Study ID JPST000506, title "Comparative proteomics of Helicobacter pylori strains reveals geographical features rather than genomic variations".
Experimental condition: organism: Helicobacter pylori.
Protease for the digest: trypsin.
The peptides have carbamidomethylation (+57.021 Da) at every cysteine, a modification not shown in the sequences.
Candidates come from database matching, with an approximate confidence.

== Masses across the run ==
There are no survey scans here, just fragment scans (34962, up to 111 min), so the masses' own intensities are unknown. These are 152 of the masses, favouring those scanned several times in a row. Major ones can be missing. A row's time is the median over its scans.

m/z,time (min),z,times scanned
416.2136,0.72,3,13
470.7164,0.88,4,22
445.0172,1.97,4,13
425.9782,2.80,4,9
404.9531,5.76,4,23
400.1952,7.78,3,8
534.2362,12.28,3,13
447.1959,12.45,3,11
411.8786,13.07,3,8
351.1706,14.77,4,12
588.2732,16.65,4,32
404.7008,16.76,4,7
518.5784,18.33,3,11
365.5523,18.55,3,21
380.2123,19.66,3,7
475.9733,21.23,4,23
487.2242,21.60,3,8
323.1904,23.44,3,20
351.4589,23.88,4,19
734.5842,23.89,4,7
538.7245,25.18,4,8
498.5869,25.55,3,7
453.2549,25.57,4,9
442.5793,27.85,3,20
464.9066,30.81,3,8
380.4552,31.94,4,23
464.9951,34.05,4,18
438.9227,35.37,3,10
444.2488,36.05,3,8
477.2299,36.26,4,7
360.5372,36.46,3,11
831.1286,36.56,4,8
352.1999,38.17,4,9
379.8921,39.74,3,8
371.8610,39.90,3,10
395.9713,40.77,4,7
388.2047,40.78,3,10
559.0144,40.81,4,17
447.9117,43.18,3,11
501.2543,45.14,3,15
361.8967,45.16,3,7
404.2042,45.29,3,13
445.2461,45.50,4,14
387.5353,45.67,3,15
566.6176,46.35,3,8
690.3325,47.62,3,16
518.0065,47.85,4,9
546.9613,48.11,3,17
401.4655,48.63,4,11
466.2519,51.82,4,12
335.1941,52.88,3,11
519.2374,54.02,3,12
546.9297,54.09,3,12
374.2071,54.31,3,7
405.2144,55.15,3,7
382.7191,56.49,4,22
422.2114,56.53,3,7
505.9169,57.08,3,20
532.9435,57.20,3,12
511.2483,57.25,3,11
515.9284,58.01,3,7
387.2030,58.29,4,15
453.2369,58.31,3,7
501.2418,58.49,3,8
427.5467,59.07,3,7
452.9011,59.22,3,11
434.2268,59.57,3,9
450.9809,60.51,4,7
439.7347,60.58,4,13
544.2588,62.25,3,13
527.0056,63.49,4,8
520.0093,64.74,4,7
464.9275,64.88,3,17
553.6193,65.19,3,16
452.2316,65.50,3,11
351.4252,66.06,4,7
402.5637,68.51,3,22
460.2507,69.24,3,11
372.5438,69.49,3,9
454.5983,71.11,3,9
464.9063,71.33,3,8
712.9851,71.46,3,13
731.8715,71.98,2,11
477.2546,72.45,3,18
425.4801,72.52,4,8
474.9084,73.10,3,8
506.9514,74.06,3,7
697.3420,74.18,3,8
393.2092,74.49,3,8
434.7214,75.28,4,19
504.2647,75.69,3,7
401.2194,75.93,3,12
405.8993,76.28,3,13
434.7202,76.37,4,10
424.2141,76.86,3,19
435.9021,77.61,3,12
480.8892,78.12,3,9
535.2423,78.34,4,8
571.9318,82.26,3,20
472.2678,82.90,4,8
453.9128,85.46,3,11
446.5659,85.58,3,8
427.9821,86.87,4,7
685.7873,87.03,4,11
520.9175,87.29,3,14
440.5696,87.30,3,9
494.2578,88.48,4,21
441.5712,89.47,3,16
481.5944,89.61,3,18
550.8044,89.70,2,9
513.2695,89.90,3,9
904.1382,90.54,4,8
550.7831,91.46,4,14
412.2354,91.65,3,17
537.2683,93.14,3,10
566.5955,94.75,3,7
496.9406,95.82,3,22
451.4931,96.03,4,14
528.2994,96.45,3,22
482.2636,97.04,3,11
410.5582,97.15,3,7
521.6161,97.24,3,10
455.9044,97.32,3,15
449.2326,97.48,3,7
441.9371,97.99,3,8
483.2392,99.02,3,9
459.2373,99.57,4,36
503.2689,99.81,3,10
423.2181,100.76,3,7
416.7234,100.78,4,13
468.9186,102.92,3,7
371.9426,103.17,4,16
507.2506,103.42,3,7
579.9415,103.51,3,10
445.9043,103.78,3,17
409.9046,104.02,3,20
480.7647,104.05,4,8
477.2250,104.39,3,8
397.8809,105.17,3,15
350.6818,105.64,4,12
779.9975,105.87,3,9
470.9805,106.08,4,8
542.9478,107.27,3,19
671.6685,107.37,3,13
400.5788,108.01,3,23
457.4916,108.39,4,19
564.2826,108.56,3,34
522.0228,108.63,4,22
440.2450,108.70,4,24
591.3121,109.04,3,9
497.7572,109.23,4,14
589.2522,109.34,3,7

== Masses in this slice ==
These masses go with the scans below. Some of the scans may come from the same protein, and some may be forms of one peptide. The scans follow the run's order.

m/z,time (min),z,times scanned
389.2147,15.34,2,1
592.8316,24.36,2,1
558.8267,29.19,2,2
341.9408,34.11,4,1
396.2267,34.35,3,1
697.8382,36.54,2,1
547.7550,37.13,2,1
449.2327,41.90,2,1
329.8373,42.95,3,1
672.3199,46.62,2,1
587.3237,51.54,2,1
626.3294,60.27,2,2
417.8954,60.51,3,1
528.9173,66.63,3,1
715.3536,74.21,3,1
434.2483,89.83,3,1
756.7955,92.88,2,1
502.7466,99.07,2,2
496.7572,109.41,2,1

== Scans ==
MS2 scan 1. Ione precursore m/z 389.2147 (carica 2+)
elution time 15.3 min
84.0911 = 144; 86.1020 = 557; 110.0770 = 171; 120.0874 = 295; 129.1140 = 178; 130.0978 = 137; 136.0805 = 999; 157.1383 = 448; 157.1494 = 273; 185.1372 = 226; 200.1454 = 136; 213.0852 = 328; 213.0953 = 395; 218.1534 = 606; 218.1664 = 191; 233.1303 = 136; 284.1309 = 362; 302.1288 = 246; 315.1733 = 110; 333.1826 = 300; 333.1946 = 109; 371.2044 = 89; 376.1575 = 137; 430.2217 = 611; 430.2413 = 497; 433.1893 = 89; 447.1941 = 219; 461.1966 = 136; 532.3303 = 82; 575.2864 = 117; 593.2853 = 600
Best candidate: ALYPDAK (95%)
Matched peaks: y2 at 218.1534; y3 at 333.1826; y4 at 430.2217; y5-H2O at 575.2864; y5 at 593.2853

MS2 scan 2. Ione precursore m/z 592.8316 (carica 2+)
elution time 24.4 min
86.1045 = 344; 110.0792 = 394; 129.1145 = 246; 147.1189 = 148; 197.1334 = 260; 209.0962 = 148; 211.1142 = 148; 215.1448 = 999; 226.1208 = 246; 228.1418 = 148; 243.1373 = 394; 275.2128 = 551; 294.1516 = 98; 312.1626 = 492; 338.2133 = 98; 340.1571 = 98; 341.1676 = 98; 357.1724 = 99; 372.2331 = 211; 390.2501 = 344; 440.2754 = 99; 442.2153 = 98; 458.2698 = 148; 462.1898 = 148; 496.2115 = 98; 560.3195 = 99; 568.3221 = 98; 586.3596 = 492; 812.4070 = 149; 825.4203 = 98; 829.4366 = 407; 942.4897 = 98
Best candidate: ELLNEPVDKK (90%)
Matched peaks: b2 at 243.1373; y2 at 275.2128; b3-H2O at 338.2133; y5 at 586.3596; y7-NH3 at 812.4070; y7 at 829.4366

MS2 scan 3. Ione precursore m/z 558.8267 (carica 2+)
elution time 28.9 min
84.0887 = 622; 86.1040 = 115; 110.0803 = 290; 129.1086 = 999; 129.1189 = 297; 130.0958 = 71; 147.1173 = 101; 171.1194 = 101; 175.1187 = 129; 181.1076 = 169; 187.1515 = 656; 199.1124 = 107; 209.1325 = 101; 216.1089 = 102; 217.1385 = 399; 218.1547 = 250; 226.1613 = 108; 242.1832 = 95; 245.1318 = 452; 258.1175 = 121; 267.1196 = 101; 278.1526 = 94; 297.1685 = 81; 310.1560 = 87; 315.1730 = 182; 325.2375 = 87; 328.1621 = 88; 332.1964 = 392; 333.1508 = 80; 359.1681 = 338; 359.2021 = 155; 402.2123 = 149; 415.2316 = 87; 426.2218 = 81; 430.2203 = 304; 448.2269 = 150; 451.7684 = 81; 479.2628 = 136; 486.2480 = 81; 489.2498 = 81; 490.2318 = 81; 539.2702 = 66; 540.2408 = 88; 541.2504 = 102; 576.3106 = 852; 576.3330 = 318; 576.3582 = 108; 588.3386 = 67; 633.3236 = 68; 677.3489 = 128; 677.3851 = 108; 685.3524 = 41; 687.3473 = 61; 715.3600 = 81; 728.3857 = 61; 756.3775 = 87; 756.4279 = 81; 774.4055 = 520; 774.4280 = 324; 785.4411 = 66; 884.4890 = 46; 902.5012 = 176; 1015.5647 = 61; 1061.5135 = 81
Best candidate: TLKPTPFNAK (99%)
Matched peaks: y3 at 332.1964; y4 at 479.2628; y5 at 576.3106; y6 at 677.3489; y7 at 774.4055; b7 at 785.4411; y8-H2O at 884.4890; y8 at 902.5012; y9 at 1015.5647

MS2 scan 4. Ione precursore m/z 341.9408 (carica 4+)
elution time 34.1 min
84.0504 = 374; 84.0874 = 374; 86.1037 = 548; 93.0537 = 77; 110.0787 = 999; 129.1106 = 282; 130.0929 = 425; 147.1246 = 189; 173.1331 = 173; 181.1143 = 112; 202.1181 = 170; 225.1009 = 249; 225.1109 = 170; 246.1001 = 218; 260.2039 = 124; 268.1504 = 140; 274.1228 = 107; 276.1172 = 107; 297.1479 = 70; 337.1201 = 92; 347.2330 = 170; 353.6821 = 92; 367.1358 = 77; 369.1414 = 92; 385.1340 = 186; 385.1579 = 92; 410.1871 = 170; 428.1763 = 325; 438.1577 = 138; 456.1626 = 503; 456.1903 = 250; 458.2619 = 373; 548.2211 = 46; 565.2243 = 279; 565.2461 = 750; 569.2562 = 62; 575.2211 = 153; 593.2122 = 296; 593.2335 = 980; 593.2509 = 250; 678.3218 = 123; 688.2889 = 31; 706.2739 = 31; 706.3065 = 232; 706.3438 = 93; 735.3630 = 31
Best candidate: HSCAHLLAQSLK (99%)
Matched peaks: b2 at 225.1009; y2 at 260.2039; y3 at 347.2330; internal CAH at 369.1414; b3 at 385.1340; b4-H2O at 438.1577; y4-NH3 at 458.2619; b5-H2O at 575.2211; b5 at 593.2335

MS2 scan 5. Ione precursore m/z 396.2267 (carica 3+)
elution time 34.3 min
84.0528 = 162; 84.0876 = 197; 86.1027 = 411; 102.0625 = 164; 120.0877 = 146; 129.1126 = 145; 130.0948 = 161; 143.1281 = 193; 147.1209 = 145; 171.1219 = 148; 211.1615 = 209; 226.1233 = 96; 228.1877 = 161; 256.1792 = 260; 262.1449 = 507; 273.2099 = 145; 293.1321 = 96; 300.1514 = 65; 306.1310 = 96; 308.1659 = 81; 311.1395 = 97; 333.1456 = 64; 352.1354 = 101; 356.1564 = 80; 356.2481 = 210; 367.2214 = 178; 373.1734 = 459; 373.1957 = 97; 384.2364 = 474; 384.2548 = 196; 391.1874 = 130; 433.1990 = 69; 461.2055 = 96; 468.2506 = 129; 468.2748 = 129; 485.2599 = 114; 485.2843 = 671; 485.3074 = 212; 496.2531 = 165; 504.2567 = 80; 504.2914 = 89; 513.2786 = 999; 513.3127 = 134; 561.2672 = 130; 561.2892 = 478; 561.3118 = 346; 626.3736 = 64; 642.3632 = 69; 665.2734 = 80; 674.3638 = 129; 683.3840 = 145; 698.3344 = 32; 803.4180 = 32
Best candidate: RVQELGLEDK (99%)
Matched peaks: a1 at 129.1126; b2 at 256.1792; y2 at 262.1449; y3-H2O at 373.1734; b3 at 384.2364; y3 at 391.1874; a4 at 485.2843; b4-NH3 at 496.2531; y4 at 504.2567; b4 at 513.2786; y5 at 561.2892; b5 at 626.3736; y6 at 674.3638; b6 at 683.3840; y7 at 803.4180

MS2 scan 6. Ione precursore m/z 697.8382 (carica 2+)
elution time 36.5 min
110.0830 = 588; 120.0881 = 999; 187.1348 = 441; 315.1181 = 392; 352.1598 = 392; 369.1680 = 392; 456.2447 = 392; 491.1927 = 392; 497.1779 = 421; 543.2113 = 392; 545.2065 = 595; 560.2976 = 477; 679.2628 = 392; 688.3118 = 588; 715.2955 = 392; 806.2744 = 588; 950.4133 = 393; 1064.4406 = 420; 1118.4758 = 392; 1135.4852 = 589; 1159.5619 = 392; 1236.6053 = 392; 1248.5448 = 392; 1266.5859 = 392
Best candidate: KPSCTNFDNAIK (99%)
Matched peaks: internal NFDN at 491.1927; y5 at 560.2976; b6 at 688.3118; b8 at 950.4133; b9 at 1064.4406; b10-NH3 at 1118.4758; b10 at 1135.4852; b11 at 1248.5448; y11 at 1266.5859

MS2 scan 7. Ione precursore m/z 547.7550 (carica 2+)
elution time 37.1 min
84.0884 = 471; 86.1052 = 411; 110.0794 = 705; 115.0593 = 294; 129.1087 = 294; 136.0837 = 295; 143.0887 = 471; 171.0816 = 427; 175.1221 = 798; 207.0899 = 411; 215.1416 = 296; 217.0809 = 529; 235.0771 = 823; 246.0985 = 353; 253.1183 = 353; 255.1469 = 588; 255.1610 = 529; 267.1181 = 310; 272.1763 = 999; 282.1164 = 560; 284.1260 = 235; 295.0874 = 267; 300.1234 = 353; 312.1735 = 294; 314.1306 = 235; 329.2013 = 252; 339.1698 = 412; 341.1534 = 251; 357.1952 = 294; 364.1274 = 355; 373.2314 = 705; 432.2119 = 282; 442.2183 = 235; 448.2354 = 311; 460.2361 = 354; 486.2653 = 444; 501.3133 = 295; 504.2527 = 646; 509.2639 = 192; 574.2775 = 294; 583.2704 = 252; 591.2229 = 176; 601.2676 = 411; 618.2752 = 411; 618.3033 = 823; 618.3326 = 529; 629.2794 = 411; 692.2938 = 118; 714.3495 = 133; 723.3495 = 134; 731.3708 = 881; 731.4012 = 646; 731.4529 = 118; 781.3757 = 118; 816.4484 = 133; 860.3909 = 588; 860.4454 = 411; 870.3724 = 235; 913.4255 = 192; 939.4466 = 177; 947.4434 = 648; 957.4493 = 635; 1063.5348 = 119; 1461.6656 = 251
Best candidate: M(ox)SELNMTPR (99%)
Matched peaks: y1 at 175.1221; b2 at 235.0771; y2-NH3 at 255.1469; y2 at 272.1763; b3-CH4SO at 300.1234; y6-H2O++ at 357.1952; b3 at 364.1274; y3 at 373.2314; y4-H2O at 486.2653; y4 at 504.2527; y5-NH3 at 601.2676; y5 at 618.3033; y6-NH3 at 714.3495; y6 at 731.4012; y7 at 860.4454; y8 at 947.4434

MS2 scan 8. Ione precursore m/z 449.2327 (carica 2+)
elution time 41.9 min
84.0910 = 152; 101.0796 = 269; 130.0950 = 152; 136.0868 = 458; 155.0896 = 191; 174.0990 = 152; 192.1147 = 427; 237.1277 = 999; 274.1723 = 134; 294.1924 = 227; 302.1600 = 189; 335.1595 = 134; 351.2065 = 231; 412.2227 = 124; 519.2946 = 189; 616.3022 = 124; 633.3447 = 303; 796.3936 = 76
Best candidate: TYNAPGFK (99%)
Matched peaks: a2 at 237.1277; y3 at 351.2065; y5 at 519.2946; y6-NH3 at 616.3022; y6 at 633.3447; y7 at 796.3936

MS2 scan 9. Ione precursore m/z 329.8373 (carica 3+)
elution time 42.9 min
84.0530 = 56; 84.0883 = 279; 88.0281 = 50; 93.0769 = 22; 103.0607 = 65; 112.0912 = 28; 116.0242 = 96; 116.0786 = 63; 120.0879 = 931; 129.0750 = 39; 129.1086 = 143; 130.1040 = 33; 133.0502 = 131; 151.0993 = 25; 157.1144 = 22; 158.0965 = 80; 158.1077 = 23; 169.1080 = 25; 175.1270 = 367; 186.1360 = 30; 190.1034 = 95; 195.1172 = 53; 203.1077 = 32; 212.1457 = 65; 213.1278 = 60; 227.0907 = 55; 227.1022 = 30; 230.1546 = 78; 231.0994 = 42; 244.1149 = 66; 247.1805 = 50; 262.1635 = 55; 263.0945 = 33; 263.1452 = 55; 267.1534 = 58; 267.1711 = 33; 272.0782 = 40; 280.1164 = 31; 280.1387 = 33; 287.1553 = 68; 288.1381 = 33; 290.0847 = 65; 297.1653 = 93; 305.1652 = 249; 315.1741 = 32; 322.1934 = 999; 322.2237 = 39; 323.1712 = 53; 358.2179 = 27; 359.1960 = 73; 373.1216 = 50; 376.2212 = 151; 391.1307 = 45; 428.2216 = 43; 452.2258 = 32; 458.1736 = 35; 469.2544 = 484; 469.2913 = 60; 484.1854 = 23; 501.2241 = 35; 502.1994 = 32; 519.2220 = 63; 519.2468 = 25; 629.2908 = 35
Best candidate: KTECFFR (80%); else something unlisted (20%)
Matched peaks: y1-NH3 at 158.0965; b2-NH3 at 213.1278; b2 at 230.1546; y2-NH3 at 305.1652; y2 at 322.1934; b3 at 359.1960; internal TEC-H2O at 373.1216; internal TEC at 391.1307; y3-NH3 at 452.2258; y3 at 469.2544; b4-H2O at 501.2241; b4-NH3 at 502.1994; b4 at 519.2220; y4 at 629.2908

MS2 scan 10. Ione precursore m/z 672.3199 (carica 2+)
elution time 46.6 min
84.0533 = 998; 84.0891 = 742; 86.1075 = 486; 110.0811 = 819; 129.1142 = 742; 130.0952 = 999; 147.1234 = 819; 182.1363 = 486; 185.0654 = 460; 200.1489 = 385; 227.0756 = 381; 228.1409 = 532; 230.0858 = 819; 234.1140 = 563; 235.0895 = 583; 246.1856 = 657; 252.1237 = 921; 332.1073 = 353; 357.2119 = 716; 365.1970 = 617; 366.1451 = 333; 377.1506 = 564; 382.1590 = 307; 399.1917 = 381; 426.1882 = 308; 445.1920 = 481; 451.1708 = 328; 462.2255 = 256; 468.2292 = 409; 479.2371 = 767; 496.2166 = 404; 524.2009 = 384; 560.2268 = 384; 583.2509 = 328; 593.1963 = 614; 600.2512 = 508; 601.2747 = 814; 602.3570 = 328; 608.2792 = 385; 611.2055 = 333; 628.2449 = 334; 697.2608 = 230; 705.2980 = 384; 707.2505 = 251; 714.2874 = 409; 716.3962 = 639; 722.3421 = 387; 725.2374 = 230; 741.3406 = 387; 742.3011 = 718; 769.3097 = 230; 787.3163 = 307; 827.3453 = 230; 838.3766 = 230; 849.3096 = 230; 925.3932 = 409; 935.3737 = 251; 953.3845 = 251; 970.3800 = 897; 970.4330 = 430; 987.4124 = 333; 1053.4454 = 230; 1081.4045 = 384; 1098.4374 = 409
Best candidate: DNFNHNLDQVK (90%)
Matched peaks: y2 at 246.1856; y3-NH3 at 357.2119; b3 at 377.1506; y5 at 602.3570; b5 at 628.2449; y6 at 716.3962; b6 at 742.3011; b8-NH3 at 953.3845

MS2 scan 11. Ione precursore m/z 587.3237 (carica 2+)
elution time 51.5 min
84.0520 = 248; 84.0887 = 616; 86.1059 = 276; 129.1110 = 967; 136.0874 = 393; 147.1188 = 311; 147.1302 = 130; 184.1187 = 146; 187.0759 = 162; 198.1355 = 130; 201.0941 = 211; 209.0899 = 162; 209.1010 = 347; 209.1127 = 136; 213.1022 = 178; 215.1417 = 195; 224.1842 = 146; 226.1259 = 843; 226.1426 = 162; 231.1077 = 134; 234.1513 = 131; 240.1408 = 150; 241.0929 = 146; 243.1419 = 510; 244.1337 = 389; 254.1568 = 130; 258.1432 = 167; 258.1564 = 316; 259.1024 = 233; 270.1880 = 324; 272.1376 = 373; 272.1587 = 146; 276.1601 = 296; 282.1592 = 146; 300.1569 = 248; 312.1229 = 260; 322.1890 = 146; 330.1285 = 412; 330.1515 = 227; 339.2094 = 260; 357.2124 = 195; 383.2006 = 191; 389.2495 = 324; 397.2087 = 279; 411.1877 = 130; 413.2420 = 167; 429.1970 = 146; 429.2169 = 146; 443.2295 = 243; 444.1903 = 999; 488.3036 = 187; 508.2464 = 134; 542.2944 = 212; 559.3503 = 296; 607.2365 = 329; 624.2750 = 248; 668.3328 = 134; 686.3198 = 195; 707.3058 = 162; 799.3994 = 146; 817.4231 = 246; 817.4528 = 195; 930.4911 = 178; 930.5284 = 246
Best candidate: DKIEEAVIEK (90%)
Matched peaks: b2 at 244.1337; y2-H2O at 258.1432; y2 at 276.1601; b3-H2O at 339.2094; b3 at 357.2124; y3 at 389.2495; y4 at 488.3036; y5 at 559.3503; b6-H2O at 668.3328; y7 at 817.4231; y8 at 930.5284

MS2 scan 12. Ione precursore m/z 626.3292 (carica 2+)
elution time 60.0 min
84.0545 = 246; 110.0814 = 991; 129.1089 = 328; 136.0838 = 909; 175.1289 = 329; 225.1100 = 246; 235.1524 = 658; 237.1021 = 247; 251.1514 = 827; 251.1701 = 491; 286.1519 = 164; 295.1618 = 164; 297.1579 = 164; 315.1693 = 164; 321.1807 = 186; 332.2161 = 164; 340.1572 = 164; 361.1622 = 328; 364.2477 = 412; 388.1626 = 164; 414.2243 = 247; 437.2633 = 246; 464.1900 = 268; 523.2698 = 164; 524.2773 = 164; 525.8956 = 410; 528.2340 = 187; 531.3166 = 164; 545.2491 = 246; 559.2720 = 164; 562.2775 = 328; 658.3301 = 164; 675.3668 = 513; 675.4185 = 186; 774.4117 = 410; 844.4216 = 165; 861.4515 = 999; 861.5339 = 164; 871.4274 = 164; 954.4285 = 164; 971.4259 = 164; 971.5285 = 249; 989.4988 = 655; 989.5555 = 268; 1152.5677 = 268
Best candidate: VYQSVLHSYR (99%)
Matched peaks: b7++ at 414.2243; y4-NH3 at 545.2491; y4 at 562.2775; y5-NH3 at 658.3301; y5 at 675.3668; y6 at 774.4117; y7-NH3 at 844.4216; y7 at 861.4515; y8 at 989.4988; y9 at 1152.5677

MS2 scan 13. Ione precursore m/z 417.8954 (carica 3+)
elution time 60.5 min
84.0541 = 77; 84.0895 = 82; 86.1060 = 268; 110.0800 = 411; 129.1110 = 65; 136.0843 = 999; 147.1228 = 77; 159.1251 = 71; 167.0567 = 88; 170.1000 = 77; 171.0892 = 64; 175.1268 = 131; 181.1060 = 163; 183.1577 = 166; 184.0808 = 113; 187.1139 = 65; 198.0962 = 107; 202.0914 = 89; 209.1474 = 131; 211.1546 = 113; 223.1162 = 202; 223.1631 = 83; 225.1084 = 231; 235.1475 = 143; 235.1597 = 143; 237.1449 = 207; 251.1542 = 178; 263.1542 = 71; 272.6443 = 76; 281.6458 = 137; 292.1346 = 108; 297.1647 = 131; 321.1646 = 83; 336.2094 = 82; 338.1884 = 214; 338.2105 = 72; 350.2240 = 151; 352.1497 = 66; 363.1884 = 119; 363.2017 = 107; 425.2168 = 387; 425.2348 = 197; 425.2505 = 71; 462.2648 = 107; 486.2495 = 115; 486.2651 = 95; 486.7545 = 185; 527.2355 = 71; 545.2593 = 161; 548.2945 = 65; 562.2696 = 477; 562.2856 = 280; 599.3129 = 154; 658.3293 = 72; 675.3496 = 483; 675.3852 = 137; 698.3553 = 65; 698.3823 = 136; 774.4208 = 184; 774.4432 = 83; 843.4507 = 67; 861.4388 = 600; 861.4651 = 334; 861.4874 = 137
The same neutral mass as scan 12, at another charge. Shared peaks include that scan's y4, y6 and y7.
Best candidate: VYQSVLHSYR (99%)
Matched peaks: a2 at 235.1475; y4++ at 281.6458; y2 at 338.1884; a3 at 363.2017; y3 at 425.2168; y8-H2O++ at 486.2495; y8-NH3++ at 486.7545; y4-NH3 at 545.2593; y4 at 562.2696; y5-NH3 at 658.3293; y5 at 675.3496; y6 at 774.4208; y7-H2O at 843.4507; y7 at 861.4651

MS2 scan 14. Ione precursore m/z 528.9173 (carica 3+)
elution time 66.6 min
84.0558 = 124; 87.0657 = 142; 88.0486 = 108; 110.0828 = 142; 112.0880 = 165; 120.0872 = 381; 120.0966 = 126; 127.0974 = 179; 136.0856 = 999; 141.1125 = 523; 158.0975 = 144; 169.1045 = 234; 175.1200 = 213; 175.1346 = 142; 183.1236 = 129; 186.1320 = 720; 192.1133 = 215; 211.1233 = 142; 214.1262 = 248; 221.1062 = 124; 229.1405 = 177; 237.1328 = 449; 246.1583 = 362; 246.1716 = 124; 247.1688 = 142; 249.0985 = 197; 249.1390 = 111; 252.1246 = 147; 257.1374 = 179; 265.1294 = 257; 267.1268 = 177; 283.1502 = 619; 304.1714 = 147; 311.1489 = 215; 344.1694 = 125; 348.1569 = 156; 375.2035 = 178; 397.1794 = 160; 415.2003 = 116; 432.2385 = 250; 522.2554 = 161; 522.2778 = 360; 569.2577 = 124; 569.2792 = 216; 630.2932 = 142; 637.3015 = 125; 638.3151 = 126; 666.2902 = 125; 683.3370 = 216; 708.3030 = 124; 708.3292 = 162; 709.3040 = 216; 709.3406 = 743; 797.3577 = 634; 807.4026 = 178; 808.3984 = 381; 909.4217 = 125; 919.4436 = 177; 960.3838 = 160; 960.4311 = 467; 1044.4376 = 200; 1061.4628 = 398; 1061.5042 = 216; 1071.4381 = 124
Best candidate: NVFYTYNNHQER (90%)
Matched peaks: Imm-R-NH3 at 112.0880; y1 at 175.1200; y3-NH3 at 415.2003; y4 at 569.2792; y5-NH3 at 666.2902; y6 at 797.3577; y7 at 960.4311; y8-NH3 at 1044.4376; y8 at 1061.4628

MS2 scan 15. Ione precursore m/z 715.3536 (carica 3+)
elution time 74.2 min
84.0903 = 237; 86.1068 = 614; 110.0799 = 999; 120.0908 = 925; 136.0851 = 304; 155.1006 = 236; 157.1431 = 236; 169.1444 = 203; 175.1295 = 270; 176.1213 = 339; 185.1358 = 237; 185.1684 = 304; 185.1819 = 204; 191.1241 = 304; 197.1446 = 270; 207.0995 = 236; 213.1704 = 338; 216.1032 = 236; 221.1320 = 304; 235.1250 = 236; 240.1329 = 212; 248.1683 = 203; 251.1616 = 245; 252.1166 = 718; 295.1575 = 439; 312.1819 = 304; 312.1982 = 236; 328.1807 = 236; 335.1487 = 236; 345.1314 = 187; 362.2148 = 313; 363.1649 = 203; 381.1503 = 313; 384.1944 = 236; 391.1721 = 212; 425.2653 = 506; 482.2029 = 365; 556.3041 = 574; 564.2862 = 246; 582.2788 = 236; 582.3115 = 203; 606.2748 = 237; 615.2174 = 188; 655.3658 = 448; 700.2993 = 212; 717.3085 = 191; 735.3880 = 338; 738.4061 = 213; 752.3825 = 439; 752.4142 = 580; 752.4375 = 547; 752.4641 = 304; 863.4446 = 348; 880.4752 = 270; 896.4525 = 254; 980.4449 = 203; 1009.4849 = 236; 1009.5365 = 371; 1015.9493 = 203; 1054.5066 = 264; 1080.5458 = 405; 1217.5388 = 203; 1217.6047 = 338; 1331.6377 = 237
Best candidate: LAFTNEHNHAEQPVMIHR (99%)
Matched peaks: y2 at 312.1819; y5++ at 328.1807; internal FTN at 363.1649; internal NEH at 381.1503; y3 at 425.2653; y4 at 556.3041; y5 at 655.3658; y6-NH3 at 735.3880; y6 at 752.4142; y7-NH3 at 863.4446; y7 at 880.4752; y16++ at 980.4449; y8 at 1009.5365; y9 at 1080.5458; y10 at 1217.6047; y11 at 1331.6377

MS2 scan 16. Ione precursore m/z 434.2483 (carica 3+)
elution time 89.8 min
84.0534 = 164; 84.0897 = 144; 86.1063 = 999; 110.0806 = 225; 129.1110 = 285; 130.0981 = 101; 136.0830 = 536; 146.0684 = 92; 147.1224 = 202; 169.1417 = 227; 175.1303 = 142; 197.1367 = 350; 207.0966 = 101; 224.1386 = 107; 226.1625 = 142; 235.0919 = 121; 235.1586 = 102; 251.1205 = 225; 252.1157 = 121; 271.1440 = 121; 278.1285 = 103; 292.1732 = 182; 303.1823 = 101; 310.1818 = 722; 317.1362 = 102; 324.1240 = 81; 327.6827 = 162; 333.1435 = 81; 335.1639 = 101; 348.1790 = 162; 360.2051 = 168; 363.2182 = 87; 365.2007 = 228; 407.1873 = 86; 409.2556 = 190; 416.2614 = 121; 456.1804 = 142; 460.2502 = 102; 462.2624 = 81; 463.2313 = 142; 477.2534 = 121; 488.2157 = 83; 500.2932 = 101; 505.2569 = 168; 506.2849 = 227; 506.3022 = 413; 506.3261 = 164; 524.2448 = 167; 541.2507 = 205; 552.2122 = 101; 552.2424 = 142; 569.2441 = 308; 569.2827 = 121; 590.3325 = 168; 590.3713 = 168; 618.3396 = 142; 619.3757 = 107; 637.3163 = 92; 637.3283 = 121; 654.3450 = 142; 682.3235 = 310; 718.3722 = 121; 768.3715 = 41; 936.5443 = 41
Best candidate: INHM(ox)GIIPVYK (85%); else something unlisted (15%)
Matched peaks: y2 at 310.1818; y8-NH3++ at 460.2502; y4 at 506.3022; a5 at 541.2507; b5-NH3 at 552.2122; b5 at 569.2441; b10-NH3++ at 569.2827; y5 at 619.3757; b6 at 682.3235

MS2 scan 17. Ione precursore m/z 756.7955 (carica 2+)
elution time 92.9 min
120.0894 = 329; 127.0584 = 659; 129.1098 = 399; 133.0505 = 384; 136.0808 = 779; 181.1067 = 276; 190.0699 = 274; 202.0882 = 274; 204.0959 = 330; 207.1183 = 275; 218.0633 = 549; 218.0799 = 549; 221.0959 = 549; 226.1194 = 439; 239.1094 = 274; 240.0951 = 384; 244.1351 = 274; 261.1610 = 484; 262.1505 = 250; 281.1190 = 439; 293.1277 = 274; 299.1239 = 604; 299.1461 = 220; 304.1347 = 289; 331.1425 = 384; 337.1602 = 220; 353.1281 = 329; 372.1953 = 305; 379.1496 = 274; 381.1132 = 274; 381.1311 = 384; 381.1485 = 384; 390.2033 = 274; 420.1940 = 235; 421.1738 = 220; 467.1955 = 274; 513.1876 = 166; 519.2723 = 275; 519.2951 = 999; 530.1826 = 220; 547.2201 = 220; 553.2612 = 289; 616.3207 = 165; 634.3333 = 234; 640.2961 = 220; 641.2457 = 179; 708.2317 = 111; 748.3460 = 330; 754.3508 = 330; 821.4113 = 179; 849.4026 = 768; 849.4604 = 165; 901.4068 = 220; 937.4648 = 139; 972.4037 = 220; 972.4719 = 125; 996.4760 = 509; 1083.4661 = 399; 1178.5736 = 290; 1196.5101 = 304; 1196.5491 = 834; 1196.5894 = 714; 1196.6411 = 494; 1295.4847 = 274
Best candidate: CGYCAFNSYENK (90%)
Matched peaks: b2 at 218.0633; y2-NH3 at 244.1351; y2 at 261.1610; a3 at 353.1281; y3-H2O at 372.1953; b3 at 381.1311; y3 at 390.2033; y4 at 553.2612; y5 at 640.2961; y6 at 754.3508; y7 at 901.4068

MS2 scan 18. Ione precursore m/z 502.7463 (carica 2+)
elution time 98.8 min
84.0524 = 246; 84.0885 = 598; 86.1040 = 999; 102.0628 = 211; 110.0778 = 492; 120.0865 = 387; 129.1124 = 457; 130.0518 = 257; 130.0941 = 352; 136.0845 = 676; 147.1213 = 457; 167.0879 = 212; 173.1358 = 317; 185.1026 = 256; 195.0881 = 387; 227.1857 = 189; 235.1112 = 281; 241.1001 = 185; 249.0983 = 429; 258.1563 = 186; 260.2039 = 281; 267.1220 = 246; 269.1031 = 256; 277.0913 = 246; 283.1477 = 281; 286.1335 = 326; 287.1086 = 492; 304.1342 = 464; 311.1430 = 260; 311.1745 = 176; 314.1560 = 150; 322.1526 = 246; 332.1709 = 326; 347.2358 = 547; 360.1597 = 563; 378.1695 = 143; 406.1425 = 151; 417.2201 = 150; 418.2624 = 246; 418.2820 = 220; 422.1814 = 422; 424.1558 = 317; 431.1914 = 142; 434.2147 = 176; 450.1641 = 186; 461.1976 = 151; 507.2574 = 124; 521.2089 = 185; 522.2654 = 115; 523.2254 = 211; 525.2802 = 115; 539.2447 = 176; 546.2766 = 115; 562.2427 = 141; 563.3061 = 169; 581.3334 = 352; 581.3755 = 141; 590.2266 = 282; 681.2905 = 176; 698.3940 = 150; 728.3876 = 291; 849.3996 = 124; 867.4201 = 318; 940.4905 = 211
Best candidate: M(ox)EFYASLK (90%)
Matched peaks: y3 at 347.2358; b3-CH4SO at 360.1597; b3-H2O at 406.1425; y4 at 418.2624; b3 at 424.1558; b4-CH4SO at 523.2254; y5 at 581.3334; b6-CH4SO at 681.2905; y6 at 728.3876

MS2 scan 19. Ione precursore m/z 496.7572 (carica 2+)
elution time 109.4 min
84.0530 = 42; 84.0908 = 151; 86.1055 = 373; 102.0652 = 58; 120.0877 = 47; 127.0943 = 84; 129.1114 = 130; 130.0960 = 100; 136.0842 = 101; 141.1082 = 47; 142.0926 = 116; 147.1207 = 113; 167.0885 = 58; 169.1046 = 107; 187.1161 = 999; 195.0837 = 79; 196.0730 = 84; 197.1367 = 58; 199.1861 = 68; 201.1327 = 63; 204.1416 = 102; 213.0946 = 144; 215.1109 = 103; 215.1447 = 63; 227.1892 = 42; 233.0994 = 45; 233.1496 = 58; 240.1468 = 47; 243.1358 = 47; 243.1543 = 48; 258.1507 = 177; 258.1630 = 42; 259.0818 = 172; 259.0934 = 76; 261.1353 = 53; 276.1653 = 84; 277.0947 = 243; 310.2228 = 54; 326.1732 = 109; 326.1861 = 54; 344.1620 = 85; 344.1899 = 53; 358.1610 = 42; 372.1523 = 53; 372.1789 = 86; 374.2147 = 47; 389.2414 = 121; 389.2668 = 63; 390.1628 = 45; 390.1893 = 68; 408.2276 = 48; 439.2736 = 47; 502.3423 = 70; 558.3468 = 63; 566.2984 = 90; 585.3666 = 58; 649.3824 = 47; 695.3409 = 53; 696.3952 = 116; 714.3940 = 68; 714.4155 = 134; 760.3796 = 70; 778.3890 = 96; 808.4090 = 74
Best candidate: DVEM(ox)ILEK (90%)
Matched peaks: y4-NH3++ at 243.1543; y3 at 389.2414; y6-H2O at 760.3796; y6 at 778.3890

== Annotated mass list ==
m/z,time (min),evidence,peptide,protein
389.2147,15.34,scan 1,ALYPDAK,thrS
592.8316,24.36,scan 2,ELLNEPVDKK,Tellurite resistance TerB family protein (A0ABD7CCJ5)
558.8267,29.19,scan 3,TLKPTPFNAK,fabH
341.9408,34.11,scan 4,HSCAHLLAQSLK,thrS
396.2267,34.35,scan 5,RVQELGLEDK,cfaS
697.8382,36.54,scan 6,KPSCTNFDNAIK,Heme chaperone HemW (A0AAE7P709)
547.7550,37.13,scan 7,M(ox)SELNMTPR,a variant or close relative of hslU
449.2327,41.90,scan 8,TYNAPGFK,Outer membrane protein (A0AAD1G3Q6)
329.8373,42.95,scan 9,KTECFFR (uncertain),"katA, if the peptide is right"
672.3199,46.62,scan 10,DNFNHNLDQVK,cfaS
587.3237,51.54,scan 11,DKIEEAVIEK,hslU
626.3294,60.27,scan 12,VYQSVLHSYR,a variant or close relative of thrS
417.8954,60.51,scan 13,VYQSVLHSYR,a variant or close relative of thrS
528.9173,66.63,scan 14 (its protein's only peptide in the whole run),NVFYTYNNHQER,Outer membrane beta-barrel protein (A0A496HA32) (rests on one peptide)
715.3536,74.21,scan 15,LAFTNEHNHAEQPVMIHR,a variant or close relative of thrS
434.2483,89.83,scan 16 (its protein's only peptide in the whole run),INHM(ox)GIIPVYK,Alanine--glyoxylate aminotransferase family protein (A0AAE7TSC4) (or a close relative) (rests on one peptide)
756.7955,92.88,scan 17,CGYCAFNSYENK,Heme chaperone HemW (A0AAE7P709)
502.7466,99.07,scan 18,M(ox)EFYASLK,fabH
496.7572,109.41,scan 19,DVEM(ox)ILEK,fabH

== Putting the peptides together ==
- Scans 1, 4, 12, 13 and 15: 4 peptides of Threonine--tRNA ligase (thrS, P56071) or of its close relatives.
- Scans 3, 18 and 19: 3 peptides of Beta-ketoacyl-[acyl-carrier-protein] synthase III (fabH, O24994). These scans cover residues 1-8, 199-208 and 234-241 of its 331 residues.
- Scans 5 and 10: 2 peptides of Cyclopropane fatty acid synthase (cfaS, A0AAW8XGQ5). These scans cover residues 203-212 and 327-337 of its 389 residues.
- Scans 6 and 17: 2 peptides of Heme chaperone HemW (HG562_06005, A0AAE7P709). These scans cover residues 14-25 and 201-212 of its 345 residues.
- Scans 7 and 11: 2 peptides of ATP-dependent protease ATPase subunit HslU (hslU, O25254) or of its close relatives.